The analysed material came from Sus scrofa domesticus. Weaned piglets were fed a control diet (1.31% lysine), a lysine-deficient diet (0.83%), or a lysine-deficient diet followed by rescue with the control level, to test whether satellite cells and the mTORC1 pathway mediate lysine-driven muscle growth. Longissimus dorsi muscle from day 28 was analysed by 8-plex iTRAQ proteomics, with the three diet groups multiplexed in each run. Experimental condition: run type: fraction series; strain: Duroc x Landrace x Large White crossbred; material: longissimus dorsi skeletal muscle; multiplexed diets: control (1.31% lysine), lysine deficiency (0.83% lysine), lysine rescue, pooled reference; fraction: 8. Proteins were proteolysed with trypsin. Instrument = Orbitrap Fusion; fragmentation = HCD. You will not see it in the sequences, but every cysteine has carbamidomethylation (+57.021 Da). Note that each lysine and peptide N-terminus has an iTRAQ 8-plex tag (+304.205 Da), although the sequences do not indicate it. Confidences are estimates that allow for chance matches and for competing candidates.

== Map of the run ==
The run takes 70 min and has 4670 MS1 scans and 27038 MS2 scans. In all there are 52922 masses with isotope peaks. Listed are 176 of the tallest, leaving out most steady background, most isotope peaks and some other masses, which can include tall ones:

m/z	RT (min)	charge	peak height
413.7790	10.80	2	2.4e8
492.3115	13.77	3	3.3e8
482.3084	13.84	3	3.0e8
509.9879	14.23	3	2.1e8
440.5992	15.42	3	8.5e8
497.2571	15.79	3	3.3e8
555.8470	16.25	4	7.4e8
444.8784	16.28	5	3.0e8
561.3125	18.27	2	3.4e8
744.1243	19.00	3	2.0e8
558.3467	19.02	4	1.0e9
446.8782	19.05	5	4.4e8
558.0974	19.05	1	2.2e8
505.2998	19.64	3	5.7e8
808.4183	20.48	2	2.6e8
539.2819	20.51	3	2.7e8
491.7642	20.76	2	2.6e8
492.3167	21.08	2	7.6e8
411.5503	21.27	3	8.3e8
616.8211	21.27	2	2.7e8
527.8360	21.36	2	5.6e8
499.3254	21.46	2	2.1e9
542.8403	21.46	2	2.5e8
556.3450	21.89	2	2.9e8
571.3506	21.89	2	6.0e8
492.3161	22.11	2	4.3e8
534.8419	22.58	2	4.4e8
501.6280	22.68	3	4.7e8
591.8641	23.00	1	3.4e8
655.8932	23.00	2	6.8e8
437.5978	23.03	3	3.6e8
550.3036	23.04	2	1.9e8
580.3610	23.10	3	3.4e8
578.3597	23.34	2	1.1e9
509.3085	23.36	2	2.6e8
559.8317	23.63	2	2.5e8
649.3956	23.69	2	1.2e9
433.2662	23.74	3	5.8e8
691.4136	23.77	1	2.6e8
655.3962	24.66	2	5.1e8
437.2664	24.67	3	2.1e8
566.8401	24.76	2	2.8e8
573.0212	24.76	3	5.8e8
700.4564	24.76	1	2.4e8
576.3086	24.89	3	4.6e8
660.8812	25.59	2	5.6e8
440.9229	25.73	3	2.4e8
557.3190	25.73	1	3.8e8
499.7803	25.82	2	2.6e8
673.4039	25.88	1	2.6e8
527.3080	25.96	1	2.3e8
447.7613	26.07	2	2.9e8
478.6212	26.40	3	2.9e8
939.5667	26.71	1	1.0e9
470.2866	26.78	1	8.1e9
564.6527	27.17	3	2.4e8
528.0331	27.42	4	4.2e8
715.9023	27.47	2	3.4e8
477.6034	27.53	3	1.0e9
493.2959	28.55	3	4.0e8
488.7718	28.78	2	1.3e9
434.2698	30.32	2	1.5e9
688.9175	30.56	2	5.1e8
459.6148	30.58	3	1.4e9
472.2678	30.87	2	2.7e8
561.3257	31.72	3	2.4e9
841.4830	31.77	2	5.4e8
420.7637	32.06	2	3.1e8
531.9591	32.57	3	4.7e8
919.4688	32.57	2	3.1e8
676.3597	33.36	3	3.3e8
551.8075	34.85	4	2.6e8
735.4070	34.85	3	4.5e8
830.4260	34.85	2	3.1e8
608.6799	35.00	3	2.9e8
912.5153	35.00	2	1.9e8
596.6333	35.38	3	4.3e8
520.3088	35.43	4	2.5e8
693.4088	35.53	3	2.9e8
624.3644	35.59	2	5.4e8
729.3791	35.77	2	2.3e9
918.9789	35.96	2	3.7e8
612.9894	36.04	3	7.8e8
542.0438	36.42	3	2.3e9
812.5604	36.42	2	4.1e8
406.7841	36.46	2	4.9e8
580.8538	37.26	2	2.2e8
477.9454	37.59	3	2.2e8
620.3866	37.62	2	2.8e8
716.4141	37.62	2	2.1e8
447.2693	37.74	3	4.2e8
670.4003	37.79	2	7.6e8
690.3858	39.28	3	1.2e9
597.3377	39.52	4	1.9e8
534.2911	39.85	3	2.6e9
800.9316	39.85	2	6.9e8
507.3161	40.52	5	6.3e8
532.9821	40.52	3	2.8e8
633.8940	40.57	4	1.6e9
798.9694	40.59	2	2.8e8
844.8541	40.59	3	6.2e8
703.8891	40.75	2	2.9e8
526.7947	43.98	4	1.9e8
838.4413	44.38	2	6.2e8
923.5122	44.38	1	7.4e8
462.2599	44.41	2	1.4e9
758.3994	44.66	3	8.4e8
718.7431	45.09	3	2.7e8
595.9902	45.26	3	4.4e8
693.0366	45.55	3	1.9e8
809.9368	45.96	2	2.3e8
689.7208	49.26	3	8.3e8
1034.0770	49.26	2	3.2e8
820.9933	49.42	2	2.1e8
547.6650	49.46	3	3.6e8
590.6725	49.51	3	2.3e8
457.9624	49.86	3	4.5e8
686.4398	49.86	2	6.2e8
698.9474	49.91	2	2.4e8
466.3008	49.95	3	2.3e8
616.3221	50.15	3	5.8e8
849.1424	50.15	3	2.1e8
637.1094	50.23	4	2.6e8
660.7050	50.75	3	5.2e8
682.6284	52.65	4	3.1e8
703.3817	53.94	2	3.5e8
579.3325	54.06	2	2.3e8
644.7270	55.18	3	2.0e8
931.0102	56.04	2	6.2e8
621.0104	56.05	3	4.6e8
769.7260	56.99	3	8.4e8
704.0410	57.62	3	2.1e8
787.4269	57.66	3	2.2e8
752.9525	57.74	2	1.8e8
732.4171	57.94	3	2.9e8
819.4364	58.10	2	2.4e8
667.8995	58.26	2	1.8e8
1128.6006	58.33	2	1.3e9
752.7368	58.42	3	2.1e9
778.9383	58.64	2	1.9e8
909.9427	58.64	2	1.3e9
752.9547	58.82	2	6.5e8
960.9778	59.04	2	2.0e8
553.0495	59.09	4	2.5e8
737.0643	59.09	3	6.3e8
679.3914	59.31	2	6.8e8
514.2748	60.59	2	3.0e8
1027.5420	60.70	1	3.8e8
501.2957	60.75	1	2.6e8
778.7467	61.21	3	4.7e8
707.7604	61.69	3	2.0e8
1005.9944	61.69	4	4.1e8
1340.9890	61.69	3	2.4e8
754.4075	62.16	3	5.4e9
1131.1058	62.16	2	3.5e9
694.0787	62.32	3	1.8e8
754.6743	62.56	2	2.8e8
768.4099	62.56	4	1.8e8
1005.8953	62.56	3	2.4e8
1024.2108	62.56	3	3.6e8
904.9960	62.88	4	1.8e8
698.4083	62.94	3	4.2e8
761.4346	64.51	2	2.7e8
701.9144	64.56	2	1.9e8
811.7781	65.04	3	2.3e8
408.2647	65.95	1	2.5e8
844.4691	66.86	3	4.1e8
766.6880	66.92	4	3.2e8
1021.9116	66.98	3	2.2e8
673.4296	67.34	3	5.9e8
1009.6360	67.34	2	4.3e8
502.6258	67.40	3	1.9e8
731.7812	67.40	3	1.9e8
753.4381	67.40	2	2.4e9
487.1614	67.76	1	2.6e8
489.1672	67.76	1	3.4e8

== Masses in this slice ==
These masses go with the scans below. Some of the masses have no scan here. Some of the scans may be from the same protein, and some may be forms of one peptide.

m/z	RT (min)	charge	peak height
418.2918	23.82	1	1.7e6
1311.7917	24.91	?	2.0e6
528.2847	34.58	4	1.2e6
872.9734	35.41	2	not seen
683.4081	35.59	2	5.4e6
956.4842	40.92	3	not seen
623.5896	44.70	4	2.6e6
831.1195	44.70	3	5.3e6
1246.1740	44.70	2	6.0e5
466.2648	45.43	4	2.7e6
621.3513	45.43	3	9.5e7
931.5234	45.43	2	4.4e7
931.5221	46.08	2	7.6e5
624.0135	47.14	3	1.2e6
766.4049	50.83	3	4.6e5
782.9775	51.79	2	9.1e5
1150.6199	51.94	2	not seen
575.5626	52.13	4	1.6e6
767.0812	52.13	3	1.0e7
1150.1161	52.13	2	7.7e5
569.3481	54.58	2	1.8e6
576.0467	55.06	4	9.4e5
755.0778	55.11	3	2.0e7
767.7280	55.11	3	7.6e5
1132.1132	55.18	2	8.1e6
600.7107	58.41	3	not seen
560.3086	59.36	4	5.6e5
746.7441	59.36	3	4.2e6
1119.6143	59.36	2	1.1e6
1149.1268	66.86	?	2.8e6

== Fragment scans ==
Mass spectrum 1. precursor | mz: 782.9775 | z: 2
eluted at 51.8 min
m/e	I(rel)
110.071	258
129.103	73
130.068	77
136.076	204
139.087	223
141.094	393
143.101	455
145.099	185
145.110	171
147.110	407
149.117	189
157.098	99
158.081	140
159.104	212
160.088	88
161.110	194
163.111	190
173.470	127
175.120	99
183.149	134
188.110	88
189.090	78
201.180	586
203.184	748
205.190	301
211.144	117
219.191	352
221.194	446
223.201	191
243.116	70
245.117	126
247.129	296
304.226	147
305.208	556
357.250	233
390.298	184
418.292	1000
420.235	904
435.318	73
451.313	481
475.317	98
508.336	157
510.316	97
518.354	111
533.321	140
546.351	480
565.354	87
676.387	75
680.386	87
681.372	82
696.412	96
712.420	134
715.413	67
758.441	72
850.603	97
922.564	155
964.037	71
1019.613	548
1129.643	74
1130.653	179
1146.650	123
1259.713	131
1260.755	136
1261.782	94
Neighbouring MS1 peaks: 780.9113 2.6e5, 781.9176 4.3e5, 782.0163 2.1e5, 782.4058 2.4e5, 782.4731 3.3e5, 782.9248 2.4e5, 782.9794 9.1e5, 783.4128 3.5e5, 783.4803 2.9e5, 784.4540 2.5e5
Peak labels:
451.313: y1 +K
508.336: y2 +G
712.420: y4 +GF
922.564: y6 +PL
1019.613: y7 +P
510.316: y7++
418.292: b1 +I
546.351: b2 +Q
1130.653: y8-NH3
390.298: a1
518.354: a2
305.208: whole tag
First choice: IQPPLGFGK
Est. probability: 0.99
Next best: -
From: Voltage-dependent L-type calcium channel subunit alpha (CACNA1S, A0A8D1R0T7)

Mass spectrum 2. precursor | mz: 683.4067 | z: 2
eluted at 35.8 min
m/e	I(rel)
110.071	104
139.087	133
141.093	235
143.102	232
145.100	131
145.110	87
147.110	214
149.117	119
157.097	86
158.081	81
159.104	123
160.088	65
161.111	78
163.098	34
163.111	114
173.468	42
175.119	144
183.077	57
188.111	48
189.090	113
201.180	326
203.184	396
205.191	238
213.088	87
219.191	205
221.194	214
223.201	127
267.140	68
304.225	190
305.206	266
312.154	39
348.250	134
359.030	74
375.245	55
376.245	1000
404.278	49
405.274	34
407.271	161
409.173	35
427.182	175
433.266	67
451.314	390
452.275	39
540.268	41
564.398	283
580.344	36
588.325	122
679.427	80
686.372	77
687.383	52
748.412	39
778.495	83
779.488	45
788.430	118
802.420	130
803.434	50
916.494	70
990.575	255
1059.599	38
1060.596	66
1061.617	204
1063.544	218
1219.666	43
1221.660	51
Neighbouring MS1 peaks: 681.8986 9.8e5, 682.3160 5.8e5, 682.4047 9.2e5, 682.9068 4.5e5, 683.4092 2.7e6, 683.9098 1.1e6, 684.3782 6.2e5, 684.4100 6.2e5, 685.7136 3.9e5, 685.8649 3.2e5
Peak labels:
451.314: y1 +K
564.398: y2 +I
679.427: y3 +D
778.495: y4 +V
990.575: y6 +PD
376.245: b1 +A
588.325: b3 +PD
687.383: b4 +V
802.420: b5 +D
348.250: a1
312.154: internal PDV
427.182: internal PDVD
First choice: APDVDIK
Est. probability: 0.80
Next best: APDVDLK, 0.15
Mass alone cannot separate the I and L versions.
From: AHNAK nucleoprotein (AHNAK, A0ABB5UP96)

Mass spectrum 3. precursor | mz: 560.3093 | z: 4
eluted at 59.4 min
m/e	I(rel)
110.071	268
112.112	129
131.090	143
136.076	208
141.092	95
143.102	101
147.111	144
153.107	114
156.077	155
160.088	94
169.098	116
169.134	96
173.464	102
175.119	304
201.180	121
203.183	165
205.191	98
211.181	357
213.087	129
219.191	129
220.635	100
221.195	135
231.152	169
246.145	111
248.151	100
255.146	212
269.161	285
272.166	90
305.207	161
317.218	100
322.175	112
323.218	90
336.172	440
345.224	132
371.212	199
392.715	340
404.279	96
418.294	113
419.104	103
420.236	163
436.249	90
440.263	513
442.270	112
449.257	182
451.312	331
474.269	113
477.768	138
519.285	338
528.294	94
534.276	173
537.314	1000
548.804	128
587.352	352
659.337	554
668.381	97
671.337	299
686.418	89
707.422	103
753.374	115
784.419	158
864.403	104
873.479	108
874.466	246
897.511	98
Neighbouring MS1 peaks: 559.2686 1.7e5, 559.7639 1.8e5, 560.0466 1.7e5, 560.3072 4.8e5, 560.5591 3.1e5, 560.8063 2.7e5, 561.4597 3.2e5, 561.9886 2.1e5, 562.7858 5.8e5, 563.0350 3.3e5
Peak labels:
175.119: y1 +R
272.166: y2 +P
440.263: y4 +PA
220.635: y4++
537.314: y5 +P
269.161: y5++
707.422: y7 +GI
420.236: b1 +D
534.276: b2 +N
671.337: b3 +H
336.172: b3++
784.419: b4 +L
392.715: b4++
897.511: b5 +L
449.257: b5++
477.768: b6++ +G
528.294: b7++ +T
659.337: b9++ +FD
255.146: y2-NH3
519.285: b7-H2O++
169.098: internal PA
110.071: H immonium
First choice: DNHLLGTFDLTGIPPAPR
Est. probability: 0.99
Next best: -
From: Endoplasmic reticulum chaperone BiP (HSPA5, P34935)

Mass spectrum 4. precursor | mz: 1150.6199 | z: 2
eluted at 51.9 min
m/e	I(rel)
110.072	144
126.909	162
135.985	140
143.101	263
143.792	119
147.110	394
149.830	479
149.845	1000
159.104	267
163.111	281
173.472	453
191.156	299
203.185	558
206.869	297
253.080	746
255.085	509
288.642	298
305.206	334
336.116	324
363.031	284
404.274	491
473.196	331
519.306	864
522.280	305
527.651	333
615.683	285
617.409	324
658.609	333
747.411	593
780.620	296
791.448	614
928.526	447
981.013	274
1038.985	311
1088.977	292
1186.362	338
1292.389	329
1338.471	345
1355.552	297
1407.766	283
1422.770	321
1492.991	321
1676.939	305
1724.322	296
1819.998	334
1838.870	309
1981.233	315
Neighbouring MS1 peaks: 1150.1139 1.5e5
Peak labels:
791.448: y5
928.526: y6 +H
404.274: b1 +V
519.306: b2 +D
747.411: b4 +ID
110.072: H immonium
First choice: VDIDAPDIDIHGPEGK with an M+1 precursor
Est. probability: 0.45
Next best: VDIDVPDVDVHGPDAK with an M+1 precursor, 0.05; none of these, 0.50
Another sequence also explains some of the peaks.
From: AHNAK nucleoprotein (AHNAK, A0ABB5UP96), if the peptide is right

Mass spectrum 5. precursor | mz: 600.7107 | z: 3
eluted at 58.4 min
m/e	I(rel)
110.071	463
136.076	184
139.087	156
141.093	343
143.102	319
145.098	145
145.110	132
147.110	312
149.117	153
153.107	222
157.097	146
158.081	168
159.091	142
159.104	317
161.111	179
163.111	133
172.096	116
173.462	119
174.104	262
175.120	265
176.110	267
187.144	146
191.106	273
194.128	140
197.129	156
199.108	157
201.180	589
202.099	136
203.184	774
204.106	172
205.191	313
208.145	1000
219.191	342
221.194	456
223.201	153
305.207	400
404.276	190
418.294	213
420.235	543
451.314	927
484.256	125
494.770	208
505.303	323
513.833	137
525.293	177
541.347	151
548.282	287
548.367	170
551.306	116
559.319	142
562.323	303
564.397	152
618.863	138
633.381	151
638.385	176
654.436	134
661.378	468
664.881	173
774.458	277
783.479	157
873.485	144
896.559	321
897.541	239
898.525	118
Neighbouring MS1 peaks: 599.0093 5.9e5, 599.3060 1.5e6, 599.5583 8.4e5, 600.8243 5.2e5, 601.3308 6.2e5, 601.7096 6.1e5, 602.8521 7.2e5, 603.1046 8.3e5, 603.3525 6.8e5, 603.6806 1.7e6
Peak labels: -
First choice: no reliable match

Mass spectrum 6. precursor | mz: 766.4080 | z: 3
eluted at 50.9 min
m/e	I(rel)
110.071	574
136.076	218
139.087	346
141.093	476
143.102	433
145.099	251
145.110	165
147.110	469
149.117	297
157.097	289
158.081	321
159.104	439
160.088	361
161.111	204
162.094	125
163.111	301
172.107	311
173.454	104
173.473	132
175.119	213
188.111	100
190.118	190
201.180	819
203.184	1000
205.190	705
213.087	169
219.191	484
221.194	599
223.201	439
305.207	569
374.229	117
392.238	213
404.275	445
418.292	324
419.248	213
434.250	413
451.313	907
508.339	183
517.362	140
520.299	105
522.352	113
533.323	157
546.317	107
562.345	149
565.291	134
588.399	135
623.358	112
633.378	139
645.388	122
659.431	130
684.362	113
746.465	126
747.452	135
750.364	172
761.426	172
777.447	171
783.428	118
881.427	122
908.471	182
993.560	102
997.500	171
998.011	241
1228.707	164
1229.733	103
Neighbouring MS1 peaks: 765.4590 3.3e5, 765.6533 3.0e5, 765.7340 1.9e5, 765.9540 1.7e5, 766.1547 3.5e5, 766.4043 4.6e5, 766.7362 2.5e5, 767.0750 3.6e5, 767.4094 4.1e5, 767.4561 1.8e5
Peak labels:
451.313: y1 +K
508.339: y2 +G
623.358: y3 +D
777.447: y5 +GP
418.292: b1 +L
533.323: b2 +D
761.426: b4 +VE
908.471: b5 +M[Oxidation]
First choice: LDVEM[Oxidation]PDVAVEGPDGK with an M+2 precursor
Est. probability: 0.60
Next best: none of these, 0.40
From: AHNAK nucleoprotein (AHNAK, A0ABB5UP96), if the peptide is right

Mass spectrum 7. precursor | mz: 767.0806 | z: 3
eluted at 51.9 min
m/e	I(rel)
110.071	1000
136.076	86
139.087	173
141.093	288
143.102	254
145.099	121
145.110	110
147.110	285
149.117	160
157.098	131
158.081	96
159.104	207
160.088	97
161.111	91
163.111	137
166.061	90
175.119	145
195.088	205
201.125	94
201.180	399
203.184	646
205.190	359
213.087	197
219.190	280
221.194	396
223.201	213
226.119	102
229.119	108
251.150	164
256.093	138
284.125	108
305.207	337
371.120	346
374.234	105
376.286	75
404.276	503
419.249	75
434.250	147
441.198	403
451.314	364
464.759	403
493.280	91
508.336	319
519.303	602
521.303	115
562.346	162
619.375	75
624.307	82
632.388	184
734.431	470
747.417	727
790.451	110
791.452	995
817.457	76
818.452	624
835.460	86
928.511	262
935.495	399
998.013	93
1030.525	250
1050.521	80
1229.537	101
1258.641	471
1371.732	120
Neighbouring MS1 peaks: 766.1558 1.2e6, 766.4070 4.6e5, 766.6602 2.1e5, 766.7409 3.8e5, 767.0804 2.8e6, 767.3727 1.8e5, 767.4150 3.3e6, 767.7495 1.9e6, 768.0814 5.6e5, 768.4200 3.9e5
Peak labels:
451.314: y1 +K
508.336: y2 +G
734.431: y4 +PE
791.452: y5 +G
928.511: y6 +H
464.759: y6++
521.303: y7++ +I
404.276: b1 +V
519.303: b2 +D
632.388: b3 +I
747.417: b4 +D
818.452: b5 +A
1030.525: b7 +PD
1258.641: b9 +ID
1371.732: b10 +I
376.286: a1
195.088: internal HG
213.087: internal PD
229.119: internal DI
251.150: internal IH
284.125: internal DAP
441.198: internal PDID
110.071: H immonium
First choice: VDIDAPDIDIHGPEGK
Est. probability: 0.99
Next best: -
From: AHNAK nucleoprotein (AHNAK, A0ABB5UP96)

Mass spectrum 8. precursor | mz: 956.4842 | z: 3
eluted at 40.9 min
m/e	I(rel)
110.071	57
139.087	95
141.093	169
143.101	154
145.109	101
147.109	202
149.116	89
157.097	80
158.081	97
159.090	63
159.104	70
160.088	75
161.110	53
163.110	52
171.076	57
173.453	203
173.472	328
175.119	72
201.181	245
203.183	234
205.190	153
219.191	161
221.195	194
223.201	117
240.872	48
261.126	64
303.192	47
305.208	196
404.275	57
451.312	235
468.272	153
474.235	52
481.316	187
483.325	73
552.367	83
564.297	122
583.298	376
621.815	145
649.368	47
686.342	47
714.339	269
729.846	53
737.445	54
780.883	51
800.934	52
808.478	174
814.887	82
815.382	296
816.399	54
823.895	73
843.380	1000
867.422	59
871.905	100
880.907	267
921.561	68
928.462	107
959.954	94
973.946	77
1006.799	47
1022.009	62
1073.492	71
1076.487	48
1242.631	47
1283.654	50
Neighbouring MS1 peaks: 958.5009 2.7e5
Peak labels:
451.312: y1 +K
552.367: y2 +T
737.445: y4 +AN
808.478: y5 +A
921.561: y6 +I
928.462: y14++
564.297: b4++
1242.631: b5 +D
621.815: b5++
729.846: b7++ +SE
823.895: b9++ +TS
880.907: b10++ +N
973.946: b11++ +W
649.368: y3-NH3
814.887: b9-H2O++
815.382: b9-NH3++
871.905: b10-H2O++
159.090: W immonium
305.208: whole tag
First choice: KCDDDSETSNWIAANTK
Est. probability: 0.99
Next best: -
From: E3 ubiquitin-protein ligase ARIH1 (ARIH1, I3LD12)

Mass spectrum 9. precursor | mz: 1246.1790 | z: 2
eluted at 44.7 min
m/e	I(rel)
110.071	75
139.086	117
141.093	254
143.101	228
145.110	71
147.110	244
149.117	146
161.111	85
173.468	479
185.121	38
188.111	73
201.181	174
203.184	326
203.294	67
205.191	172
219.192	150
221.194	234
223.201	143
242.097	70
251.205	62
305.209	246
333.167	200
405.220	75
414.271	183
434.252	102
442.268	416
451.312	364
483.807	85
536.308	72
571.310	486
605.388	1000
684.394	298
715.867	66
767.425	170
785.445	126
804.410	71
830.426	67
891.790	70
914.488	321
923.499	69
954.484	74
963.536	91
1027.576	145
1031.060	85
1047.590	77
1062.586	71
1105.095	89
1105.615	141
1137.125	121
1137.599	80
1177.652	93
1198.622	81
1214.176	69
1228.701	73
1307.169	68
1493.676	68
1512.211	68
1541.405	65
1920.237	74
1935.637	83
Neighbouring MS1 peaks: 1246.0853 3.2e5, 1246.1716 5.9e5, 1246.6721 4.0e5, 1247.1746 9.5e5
Peak labels:
451.312: y1 +K
605.388: y3 +PG
963.536: y6 +ETQ
1062.586: y7 +V
1177.652: y8 +D
442.268: b1 +H
571.310: b2 +E
684.394: b3 +L
785.445: b4 +T
914.488: b5 +E
1027.576: b6 +I
767.425: b4-H2O
414.271: a1
110.071: H immonium
305.209: whole tag
First choice: HELTEISTVDVETQPGK
Est. probability: 0.99
Next best: -
From: AHNAK nucleoprotein (AHNAK, A0ABB5UP96)

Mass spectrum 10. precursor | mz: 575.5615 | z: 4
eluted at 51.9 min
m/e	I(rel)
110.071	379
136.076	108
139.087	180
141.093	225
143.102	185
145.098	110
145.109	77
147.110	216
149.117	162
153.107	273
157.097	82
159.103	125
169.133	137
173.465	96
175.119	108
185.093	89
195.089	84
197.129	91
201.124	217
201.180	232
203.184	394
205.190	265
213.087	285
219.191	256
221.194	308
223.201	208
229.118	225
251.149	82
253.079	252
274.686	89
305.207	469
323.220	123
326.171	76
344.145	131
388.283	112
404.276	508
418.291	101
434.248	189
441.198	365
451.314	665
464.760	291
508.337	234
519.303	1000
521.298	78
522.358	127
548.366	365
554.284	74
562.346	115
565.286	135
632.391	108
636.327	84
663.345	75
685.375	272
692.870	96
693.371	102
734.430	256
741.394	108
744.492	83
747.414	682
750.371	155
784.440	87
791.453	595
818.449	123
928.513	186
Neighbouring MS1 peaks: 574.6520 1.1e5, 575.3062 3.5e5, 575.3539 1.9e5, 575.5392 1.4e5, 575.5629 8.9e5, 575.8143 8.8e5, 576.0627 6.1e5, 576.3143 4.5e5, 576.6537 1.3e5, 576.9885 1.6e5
The same neutral mass as scan 7, in a different charge state and at about the same time. The peaks in common include that scan's b5, y1, y2, y4, y5, y6, y6++ and y7++.
Peak labels:
451.314: y1 +K
508.337: y2 +G
734.430: y4 +PE
791.453: y5 +G
928.513: y6 +H
464.760: y6++
521.298: y7++ +I
692.870: y10++ +DID
741.394: y11++ +P
404.276: b1 +V
519.303: b2 +D
632.391: b3 +I
747.414: b4 +D
818.449: b5 +A
326.171: internal PDI
344.145: internal DID
441.198: internal PDID
110.071: H immonium
693.371: y10++ iso1
First choice: VDIDAPDIDIHGPEGK
Est. probability: 0.99
Next best: -
From: AHNAK nucleoprotein (AHNAK, A0ABB5UP96)

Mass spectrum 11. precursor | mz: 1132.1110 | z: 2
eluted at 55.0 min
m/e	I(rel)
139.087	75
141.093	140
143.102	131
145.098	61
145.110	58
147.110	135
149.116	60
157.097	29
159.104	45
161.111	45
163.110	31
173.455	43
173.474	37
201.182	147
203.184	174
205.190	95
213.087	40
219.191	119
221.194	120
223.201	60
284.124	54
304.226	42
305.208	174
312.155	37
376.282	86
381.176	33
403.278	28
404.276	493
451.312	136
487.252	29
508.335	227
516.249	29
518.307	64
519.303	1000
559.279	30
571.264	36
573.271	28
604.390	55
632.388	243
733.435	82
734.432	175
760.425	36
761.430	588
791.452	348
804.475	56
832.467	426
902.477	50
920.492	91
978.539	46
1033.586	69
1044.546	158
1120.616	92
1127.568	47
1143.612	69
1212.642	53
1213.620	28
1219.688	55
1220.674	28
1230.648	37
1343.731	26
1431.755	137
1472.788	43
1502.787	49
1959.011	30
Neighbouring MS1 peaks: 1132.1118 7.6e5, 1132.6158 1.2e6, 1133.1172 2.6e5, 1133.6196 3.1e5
Peak labels:
451.312: y1 +K
508.335: y2 +G
734.432: y4 +PE
791.452: y5 +G
920.492: y6 +E
1033.586: y7 +L
1120.616: y8 +S
1219.688: y9 +V
1431.755: y11 +PD
1502.787: y12 +A
404.276: b1 +V
519.303: b2 +D
632.388: b3 +I
761.430: b4 +E
832.467: b5 +A
1044.546: b7 +PD
1143.612: b8 +V
1230.648: b9 +S
1343.731: b10 +L
1472.788: b11 +E
902.477: y6-H2O
1212.642: b9-H2O
376.282: a1
604.390: a3
733.435: a4
804.475: a5
213.087: internal PD
284.124: internal APD
312.155: internal PDV
First choice: VDIEAPDVSLEGPEGK
Est. probability: 0.99
Next best: -
From: AHNAK nucleoprotein (AHNAK, A0ABB5UP96)

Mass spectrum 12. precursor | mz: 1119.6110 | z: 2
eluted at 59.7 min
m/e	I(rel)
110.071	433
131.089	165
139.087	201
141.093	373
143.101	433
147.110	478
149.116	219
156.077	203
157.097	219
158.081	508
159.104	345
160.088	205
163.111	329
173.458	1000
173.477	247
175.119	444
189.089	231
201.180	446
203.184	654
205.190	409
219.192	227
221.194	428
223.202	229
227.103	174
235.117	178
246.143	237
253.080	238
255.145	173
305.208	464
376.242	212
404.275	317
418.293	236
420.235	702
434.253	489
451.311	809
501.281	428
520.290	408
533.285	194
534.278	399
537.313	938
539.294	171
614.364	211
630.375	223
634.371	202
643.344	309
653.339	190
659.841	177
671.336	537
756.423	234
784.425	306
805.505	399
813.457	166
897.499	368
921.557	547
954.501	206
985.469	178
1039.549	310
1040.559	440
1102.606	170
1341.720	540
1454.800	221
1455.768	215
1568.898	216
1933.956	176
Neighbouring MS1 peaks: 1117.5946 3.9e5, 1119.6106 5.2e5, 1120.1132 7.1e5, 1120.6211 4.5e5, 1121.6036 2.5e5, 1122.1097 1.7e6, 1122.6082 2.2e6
The same neutral mass as scan 3, in a different charge state and at about the same time. Shared peaks include that scan's b1, b2, b3, b4, b5, y1 and y5.
Peak labels:
175.119: y1 +R
537.313: y5
921.557: y9
1341.720: y13
1454.800: y14 +L
420.235: b1 +D
534.278: b2 +N
671.336: b3 +H
784.425: b4 +L
897.499: b5 +L
255.145: y2-NH3
520.290: y5-NH3
653.339: b3-H2O
643.344: a3
110.071: H immonium
First choice: DNHLLGTFDLTGIPPAPR
Est. probability: 0.90
Next best: -
From: Endoplasmic reticulum chaperone BiP (HSPA5, P34935)

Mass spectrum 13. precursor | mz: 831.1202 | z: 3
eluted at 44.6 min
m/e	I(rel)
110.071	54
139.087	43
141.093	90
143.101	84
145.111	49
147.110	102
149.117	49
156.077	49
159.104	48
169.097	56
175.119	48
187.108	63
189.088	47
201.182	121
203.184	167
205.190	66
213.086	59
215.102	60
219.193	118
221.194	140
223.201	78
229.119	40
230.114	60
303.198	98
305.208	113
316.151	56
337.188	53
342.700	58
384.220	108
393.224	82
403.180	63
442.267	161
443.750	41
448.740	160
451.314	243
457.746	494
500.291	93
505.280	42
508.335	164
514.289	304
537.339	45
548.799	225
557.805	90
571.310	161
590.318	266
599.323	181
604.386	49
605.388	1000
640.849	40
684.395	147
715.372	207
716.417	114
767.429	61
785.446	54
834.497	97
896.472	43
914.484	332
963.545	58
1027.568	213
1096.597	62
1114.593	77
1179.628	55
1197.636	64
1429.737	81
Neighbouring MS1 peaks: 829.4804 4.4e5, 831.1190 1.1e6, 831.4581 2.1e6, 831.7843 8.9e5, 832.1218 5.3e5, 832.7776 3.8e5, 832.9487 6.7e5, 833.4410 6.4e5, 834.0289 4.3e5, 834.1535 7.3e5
Same neutral mass as scan 9, in a different charge state and at about the same time. Recurring here: that scan's b2, b3, b4, b5, b6, y1, y3 and y6.
Peak labels:
451.314: y1 +K
508.335: y2 +G
605.388: y3 +P
303.198: y3++
834.497: y5 +TQ
963.545: y6 +E
442.267: b1 +H
571.310: b2 +E
684.395: b3 +L
342.700: b3++
785.446: b4 +T
393.224: b4++
914.484: b5 +E
457.746: b5++
1027.568: b6 +I
514.289: b6++
1114.593: b7 +S
557.805: b7++
1429.737: b10 +TVD
715.372: b10++
716.417: y4-NH3
767.429: b4-H2O
384.220: b4-H2O++
896.472: b5-H2O
448.740: b5-H2O++
505.280: b6-H2O++
1096.597: b7-H2O
548.799: b7-H2O++
1197.636: b8-H2O
599.323: b8-H2O++
187.108: internal VD-CO
215.102: internal VD
229.119: internal VE
230.114: internal TQ
316.151: internal TVD
403.180: internal STVD
110.071: H immonium
First choice: HELTEISTVDVETQPGK
Est. probability: 0.99
Next best: -
From: AHNAK nucleoprotein (AHNAK, A0ABB5UP96)

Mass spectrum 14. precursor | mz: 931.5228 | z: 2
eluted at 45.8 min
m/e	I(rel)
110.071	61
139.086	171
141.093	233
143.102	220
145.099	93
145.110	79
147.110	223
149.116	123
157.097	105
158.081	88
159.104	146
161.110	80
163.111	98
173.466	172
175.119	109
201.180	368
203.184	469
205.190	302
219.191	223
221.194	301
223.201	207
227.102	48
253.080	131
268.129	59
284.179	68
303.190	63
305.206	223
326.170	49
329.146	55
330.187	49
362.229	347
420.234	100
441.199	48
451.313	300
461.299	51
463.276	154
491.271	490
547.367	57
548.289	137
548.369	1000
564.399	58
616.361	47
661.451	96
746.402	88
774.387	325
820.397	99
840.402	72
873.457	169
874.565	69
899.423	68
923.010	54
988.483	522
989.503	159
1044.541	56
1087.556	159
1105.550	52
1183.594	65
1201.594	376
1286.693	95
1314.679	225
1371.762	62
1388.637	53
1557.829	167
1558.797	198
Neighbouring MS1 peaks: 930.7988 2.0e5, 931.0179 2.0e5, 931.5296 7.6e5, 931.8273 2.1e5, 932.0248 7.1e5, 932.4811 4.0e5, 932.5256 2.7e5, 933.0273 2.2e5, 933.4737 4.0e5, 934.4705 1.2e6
Peak labels:
451.313: y1 +K
548.369: y2 +P
661.451: y3 +L
874.565: y5 +VN
1371.762: y10
362.229: b1 +G
491.271: b2 +E
548.289: b3 +G
774.387: b5 +PE
873.457: b6 +V
988.483: b7 +D
1087.556: b8 +V
1201.594: b9 +N
1314.679: b10 +L
1183.594: b9-H2O
463.276: a2
923.010: precursor-NH3++
227.102: internal PE
326.170: internal PEV
329.146: internal DVN
441.199: internal PEVD
First choice: GEGPEVDVNLPK
Est. probability: 0.99
Next best: -
From: AHNAK nucleoprotein (AHNAK, A0ABB5UP96)

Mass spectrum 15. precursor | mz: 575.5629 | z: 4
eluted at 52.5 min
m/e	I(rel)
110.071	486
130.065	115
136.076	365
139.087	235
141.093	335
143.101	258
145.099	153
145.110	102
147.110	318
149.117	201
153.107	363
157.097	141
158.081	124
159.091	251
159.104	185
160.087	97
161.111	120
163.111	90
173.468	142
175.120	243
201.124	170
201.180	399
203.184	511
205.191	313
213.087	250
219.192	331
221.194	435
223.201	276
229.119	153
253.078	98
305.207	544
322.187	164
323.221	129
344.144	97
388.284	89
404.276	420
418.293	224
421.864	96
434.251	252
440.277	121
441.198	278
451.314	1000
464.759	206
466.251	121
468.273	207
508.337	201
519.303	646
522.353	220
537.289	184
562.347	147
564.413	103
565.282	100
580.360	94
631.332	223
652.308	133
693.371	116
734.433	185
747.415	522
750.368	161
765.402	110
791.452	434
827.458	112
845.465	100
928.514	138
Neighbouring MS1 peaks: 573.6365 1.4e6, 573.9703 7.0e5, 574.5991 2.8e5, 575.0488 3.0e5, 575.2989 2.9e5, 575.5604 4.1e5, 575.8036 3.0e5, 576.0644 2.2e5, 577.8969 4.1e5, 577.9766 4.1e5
Peak labels:
451.314: y1 +K
522.353: y2 +A
734.433: y4 +PD
791.452: y5 +G
928.514: y6 +H
464.759: y6++
404.276: b1 +V
519.303: b2 +D
747.415: b4 +ID
344.144: internal DID
110.071: H immonium
First choice: VDIDVPDVDVHGPDAK
Est. probability: 0.45
Next best: VDIDAPDIDIHGPEGK, 0.45
Another sequence also explains some of the peaks.

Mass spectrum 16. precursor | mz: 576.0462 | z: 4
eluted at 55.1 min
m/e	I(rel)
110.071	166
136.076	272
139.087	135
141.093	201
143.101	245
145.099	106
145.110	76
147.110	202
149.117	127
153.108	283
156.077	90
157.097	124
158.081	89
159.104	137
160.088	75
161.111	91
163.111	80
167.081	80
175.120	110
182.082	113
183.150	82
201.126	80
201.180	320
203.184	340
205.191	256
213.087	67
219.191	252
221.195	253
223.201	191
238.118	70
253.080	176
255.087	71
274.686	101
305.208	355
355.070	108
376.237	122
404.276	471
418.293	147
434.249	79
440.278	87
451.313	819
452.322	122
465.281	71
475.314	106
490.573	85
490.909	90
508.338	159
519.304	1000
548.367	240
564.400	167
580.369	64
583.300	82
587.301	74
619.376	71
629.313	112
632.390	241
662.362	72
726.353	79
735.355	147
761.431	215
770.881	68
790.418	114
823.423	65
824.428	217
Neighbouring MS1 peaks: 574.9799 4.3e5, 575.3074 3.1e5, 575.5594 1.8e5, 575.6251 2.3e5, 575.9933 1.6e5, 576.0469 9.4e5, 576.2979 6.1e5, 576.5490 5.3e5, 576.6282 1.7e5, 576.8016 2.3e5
Against scan 11, the neutral mass is about 37.95 Da heavier. Shared peaks include scan 11's b1, b2, b3, b4, y1 and y2.
Peak labels:
451.313: y1 +K
508.338: y2 +G
629.313: y9++
735.355: y11++ +PD
770.881: y12++ +A
404.276: b1 +V
519.304: b2 +D
632.390: b3 +I
761.431: b4 +E
619.376: y3-H2O
726.353: y11-H2O++
First choice: VDIEAPDVSLEGPEGK plus a calcium ion in place of two protons (+37.947 Da), site not determined
Est. probability: 0.90
Next best: -
From: AHNAK nucleoprotein (AHNAK, A0ABB5UP96)

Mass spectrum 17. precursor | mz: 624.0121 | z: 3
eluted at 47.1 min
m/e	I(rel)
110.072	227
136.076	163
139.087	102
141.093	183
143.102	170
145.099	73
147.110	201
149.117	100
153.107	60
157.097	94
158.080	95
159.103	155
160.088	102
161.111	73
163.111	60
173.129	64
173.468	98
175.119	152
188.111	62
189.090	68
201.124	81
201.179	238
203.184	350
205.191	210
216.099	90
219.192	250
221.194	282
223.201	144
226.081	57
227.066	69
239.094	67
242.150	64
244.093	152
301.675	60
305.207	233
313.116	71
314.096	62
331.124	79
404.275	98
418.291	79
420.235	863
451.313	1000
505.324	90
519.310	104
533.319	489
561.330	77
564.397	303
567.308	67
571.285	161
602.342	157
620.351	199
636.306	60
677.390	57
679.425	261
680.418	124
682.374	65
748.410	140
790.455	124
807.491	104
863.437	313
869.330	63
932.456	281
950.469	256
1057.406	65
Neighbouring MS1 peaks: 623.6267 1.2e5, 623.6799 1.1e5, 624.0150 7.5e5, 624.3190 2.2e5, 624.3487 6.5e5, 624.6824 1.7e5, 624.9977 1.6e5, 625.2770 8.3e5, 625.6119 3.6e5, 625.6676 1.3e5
Peak labels:
451.313: y1 +K
564.397: y2 +I
679.425: y3 +D
807.491: y4 +Q
420.235: b1 +D
533.319: b2 +I
620.351: b3 +S
748.410: b4 +Q
863.437: b5 +D
950.469: b6 +S
790.455: y4-NH3
602.342: b3-H2O
932.456: b6-H2O
505.324: a2
216.099: internal SQ
242.150: internal LQ
244.093: internal QD
331.124: internal SQD
First choice: DISQDSLQDIK
Est. probability: 0.99
Next best: -
From: E3 ubiquitin-protein ligase ARIH1 (ARIH1, I3LD12)

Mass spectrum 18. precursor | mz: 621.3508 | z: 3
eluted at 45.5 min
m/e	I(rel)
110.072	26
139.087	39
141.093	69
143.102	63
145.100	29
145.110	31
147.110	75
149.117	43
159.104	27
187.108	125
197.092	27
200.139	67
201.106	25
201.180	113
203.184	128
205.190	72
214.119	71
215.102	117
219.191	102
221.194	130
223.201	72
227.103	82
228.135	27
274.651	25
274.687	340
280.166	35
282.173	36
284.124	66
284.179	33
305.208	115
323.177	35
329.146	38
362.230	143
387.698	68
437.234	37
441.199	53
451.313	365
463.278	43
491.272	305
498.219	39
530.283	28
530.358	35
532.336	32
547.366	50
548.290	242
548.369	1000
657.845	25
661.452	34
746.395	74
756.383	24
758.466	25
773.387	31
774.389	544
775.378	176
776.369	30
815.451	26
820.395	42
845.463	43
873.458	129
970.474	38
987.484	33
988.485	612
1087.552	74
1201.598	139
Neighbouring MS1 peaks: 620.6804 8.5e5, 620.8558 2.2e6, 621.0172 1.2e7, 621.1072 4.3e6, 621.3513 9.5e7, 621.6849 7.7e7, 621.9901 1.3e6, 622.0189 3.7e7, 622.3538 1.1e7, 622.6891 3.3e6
Same neutral mass as scan 14, in a different charge state and at about the same time. The peaks in common include scan 14's b5, b6, b7, b8, b9, y1, y2 and y3.
Peak labels:
451.313: y1 +K
548.369: y2 +P
274.687: y2++
661.452: y3 +L
362.230: b1 +G
491.272: b2 +E
548.290: b3 +G
774.389: b5 +PE
873.458: b6 +V
988.485: b7 +D
1087.552: b8 +V
1201.598: b9 +N
530.358: y2-H2O
758.466: y4-NH3
530.283: b3-H2O
756.383: b5-H2O
970.474: b7-H2O
463.278: a2
746.395: a5
845.463: a6
187.108: internal VD-CO
200.139: internal NL-CO
214.119: internal VN
215.102: internal VD
227.103: internal PE
228.135: internal NL
284.124: internal EGP
329.146: internal DVN
441.199: internal PEVD
First choice: GEGPEVDVNLPK
Est. probability: 0.99
Next best: -
From: AHNAK nucleoprotein (AHNAK, A0ABB5UP96)

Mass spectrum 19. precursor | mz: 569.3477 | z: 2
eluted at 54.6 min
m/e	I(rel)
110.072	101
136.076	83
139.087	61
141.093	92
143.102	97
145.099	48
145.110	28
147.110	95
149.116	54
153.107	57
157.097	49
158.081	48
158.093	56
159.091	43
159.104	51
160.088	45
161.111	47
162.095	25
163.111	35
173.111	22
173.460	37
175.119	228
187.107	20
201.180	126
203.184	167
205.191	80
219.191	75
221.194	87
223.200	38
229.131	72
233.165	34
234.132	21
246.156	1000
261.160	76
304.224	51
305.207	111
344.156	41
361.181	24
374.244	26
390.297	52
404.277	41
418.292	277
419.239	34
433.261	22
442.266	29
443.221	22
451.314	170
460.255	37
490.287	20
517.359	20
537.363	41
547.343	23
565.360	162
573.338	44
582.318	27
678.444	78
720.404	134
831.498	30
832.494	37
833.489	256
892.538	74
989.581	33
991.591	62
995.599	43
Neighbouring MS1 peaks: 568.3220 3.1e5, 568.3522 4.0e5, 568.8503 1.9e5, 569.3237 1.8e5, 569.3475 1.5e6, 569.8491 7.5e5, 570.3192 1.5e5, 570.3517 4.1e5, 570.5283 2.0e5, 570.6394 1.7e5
Peak labels:
175.119: y1 +R
246.156: y2 +A
361.181: y3 +D
460.255: y4 +V
573.338: y5 +I
720.404: y6 +F
418.292: b1 +L
565.360: b2 +F
678.444: b3 +I
892.538: b5 +VD
158.093: y1-NH3
229.131: y2-NH3
344.156: y3-NH3
443.221: y4-NH3
390.297: a1
537.363: a2
233.165: internal FI-CO
261.160: internal FI
First choice: LFIVDAR
Est. probability: 0.99
Next best: -
From: NSFL1 cofactor p47 (NSFL1C, A0A4X1SK81)

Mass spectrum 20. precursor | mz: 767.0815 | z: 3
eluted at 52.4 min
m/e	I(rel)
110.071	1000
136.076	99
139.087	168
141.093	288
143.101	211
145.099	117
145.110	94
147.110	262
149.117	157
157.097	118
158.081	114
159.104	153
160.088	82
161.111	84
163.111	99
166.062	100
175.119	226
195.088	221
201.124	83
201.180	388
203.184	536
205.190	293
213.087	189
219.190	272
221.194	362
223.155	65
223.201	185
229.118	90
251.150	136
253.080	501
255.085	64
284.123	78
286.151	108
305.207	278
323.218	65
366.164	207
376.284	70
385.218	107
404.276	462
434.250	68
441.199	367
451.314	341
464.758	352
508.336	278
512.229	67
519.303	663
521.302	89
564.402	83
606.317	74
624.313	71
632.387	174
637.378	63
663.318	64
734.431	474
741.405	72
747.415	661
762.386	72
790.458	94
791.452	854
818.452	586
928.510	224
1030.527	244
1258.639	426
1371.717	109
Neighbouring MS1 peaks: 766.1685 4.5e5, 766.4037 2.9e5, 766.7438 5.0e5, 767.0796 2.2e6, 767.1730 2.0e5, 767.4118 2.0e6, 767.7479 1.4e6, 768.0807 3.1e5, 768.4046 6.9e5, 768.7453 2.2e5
Same precursor as scan 7. Shared peaks include scan 7's b10, y1, y2, y4, y5, y6, y6++ and y7++.
Peak labels:
451.314: y1 +K
508.336: y2 +G
637.378: y3 +E
734.431: y4 +P
791.452: y5 +G
928.510: y6 +H
464.758: y6++
521.302: y7++ +I
404.276: b1 +V
519.303: b2 +D
632.387: b3 +I
747.415: b4 +D
818.452: b5 +A
1030.527: b7 +PD
1258.639: b9 +ID
1371.717: b10 +I
376.284: a1
790.458: a5
195.088: internal HG
201.124: internal DI-CO
213.087: internal PD
223.155: internal IH-CO
229.118: internal DI
251.150: internal IH
284.123: internal DAP
441.199: internal PDID
110.071: H immonium
First choice: VDIDAPDIDIHGPEGK
Est. probability: 0.99
Next best: -
From: AHNAK nucleoprotein (AHNAK, A0ABB5UP96)

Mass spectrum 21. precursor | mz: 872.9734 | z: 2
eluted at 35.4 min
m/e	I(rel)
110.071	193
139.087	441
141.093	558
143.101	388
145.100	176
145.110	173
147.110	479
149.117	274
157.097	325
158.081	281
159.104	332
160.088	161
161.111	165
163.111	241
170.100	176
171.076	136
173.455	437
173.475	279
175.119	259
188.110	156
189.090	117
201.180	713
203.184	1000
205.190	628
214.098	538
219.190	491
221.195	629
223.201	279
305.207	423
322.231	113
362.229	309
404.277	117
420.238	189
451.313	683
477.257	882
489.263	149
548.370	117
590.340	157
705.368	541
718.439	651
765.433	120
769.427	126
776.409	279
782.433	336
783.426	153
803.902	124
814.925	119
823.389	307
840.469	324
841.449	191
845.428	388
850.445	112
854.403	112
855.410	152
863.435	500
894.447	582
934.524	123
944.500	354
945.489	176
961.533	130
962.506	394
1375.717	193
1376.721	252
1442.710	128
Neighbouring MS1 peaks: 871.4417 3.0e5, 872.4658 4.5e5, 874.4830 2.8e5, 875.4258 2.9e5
Peak labels:
451.313: y1 +K
782.433: y4 +PSM[Oxidation]
362.229: b1 +G
477.257: b2 +D
590.340: b3 +L
705.368: b4 +D
776.409: b5 +A
863.435: b6 +S
962.506: b7 +V
718.439: y4-CH4SO
845.428: b6-H2O
944.500: b7-H2O
840.469: precursor-CH4SO++
First choice: GDLDASVPSM[Oxidation]K with an M+1 precursor
Est. probability: 0.80
Next best: GDLDASVP[Oxidation]SMK with an M+1 precursor, 0.15
Same sequence; the site is what is uncertain.
From: AHNAK nucleoprotein (AHNAK, A0ABB5UP96)

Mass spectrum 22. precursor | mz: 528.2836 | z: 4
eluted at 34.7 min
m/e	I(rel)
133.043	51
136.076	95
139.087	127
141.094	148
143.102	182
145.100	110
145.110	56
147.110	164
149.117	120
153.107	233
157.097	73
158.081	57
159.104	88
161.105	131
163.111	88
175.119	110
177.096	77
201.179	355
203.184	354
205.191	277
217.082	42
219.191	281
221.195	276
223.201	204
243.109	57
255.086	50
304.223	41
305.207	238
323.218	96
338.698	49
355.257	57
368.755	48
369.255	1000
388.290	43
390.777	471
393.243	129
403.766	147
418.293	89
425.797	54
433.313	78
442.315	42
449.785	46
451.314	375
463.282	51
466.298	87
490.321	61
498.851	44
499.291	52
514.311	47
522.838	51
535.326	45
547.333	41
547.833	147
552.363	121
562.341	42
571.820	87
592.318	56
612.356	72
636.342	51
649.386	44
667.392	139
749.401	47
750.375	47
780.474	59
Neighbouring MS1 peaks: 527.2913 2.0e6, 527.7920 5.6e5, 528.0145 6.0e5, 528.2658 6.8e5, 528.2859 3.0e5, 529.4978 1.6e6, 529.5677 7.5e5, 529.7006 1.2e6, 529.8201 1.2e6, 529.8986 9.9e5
Peak labels: -
First choice: unidentified

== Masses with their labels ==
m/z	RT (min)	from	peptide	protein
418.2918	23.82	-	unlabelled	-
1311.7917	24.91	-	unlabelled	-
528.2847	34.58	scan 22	unlabelled	-
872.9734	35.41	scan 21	GDLDASVPSM[Oxidation]K with an M+1 precursor (site uncertain)	AHNAK
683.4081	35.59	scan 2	APDVDIK (I or L uncertain)	AHNAK
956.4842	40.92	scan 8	KCDDDSETSNWIAANTK	ARIH1
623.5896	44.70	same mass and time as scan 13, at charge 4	HELTEISTVDVETQPGK	AHNAK
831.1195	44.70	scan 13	HELTEISTVDVETQPGK	AHNAK
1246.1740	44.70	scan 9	HELTEISTVDVETQPGK	AHNAK
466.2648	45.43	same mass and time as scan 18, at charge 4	GEGPEVDVNLPK	AHNAK
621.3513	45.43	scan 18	GEGPEVDVNLPK	AHNAK
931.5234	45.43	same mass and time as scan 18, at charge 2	GEGPEVDVNLPK	AHNAK
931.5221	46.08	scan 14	GEGPEVDVNLPK	AHNAK
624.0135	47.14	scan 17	DISQDSLQDIK	ARIH1
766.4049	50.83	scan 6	LDVEM[Oxidation]PDVAVEGPDGK with an M+2 precursor (uncertain)	AHNAK, if the peptide is right
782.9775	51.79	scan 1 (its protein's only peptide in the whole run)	IQPPLGFGK	CACNA1S (rests on one peptide)
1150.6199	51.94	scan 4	VDIDAPDIDIHGPEGK with an M+1 precursor (only a guess)	AHNAK, if the peptide is right
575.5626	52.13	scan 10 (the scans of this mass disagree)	VDIDAPDIDIHGPEGK	AHNAK
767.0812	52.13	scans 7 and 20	VDIDAPDIDIHGPEGK	AHNAK
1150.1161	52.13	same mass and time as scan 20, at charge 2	VDIDAPDIDIHGPEGK	AHNAK
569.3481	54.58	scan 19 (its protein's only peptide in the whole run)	LFIVDAR	NSFL1C (rests on one peptide)
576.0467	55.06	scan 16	VDIEAPDVSLEGPEGK + a calcium ion in place of two protons (+37.947 Da) (site open)	AHNAK
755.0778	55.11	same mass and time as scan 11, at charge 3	VDIEAPDVSLEGPEGK	AHNAK
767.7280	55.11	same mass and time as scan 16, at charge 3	VDIEAPDVSLEGPEGK plus a calcium ion in place of two protons (+37.947 Da), site not determined	AHNAK
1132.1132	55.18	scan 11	VDIEAPDVSLEGPEGK	AHNAK
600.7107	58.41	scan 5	unlabelled	-
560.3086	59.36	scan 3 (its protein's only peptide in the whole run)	DNHLLGTFDLTGIPPAPR	HSPA5 (rests on one peptide)
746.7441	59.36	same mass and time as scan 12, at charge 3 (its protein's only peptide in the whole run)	DNHLLGTFDLTGIPPAPR	HSPA5 (rests on one peptide)
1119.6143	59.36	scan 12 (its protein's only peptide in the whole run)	DNHLLGTFDLTGIPPAPR	HSPA5 (rests on one peptide)
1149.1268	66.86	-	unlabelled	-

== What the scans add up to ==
- Scans 2, 7, 9, 10, 11, 13, 14, 16, 18, 20 and 21: 6 peptides of AHNAK nucleoprotein (AHNAK, A0ABB5UP96). These scans cover residues 188-204, 891-902, 1097-1103, 1289-1304, 4206-4221 and 5551-5561 of its 6127 residues. Scans 4 and 6 may belong here too.
- Scans 8 and 17: 2 peptides of E3 ubiquitin-protein ligase ARIH1 (ARIH1, I3LD12). These scans cover residues 325-341 and 511-521 of its 556 residues.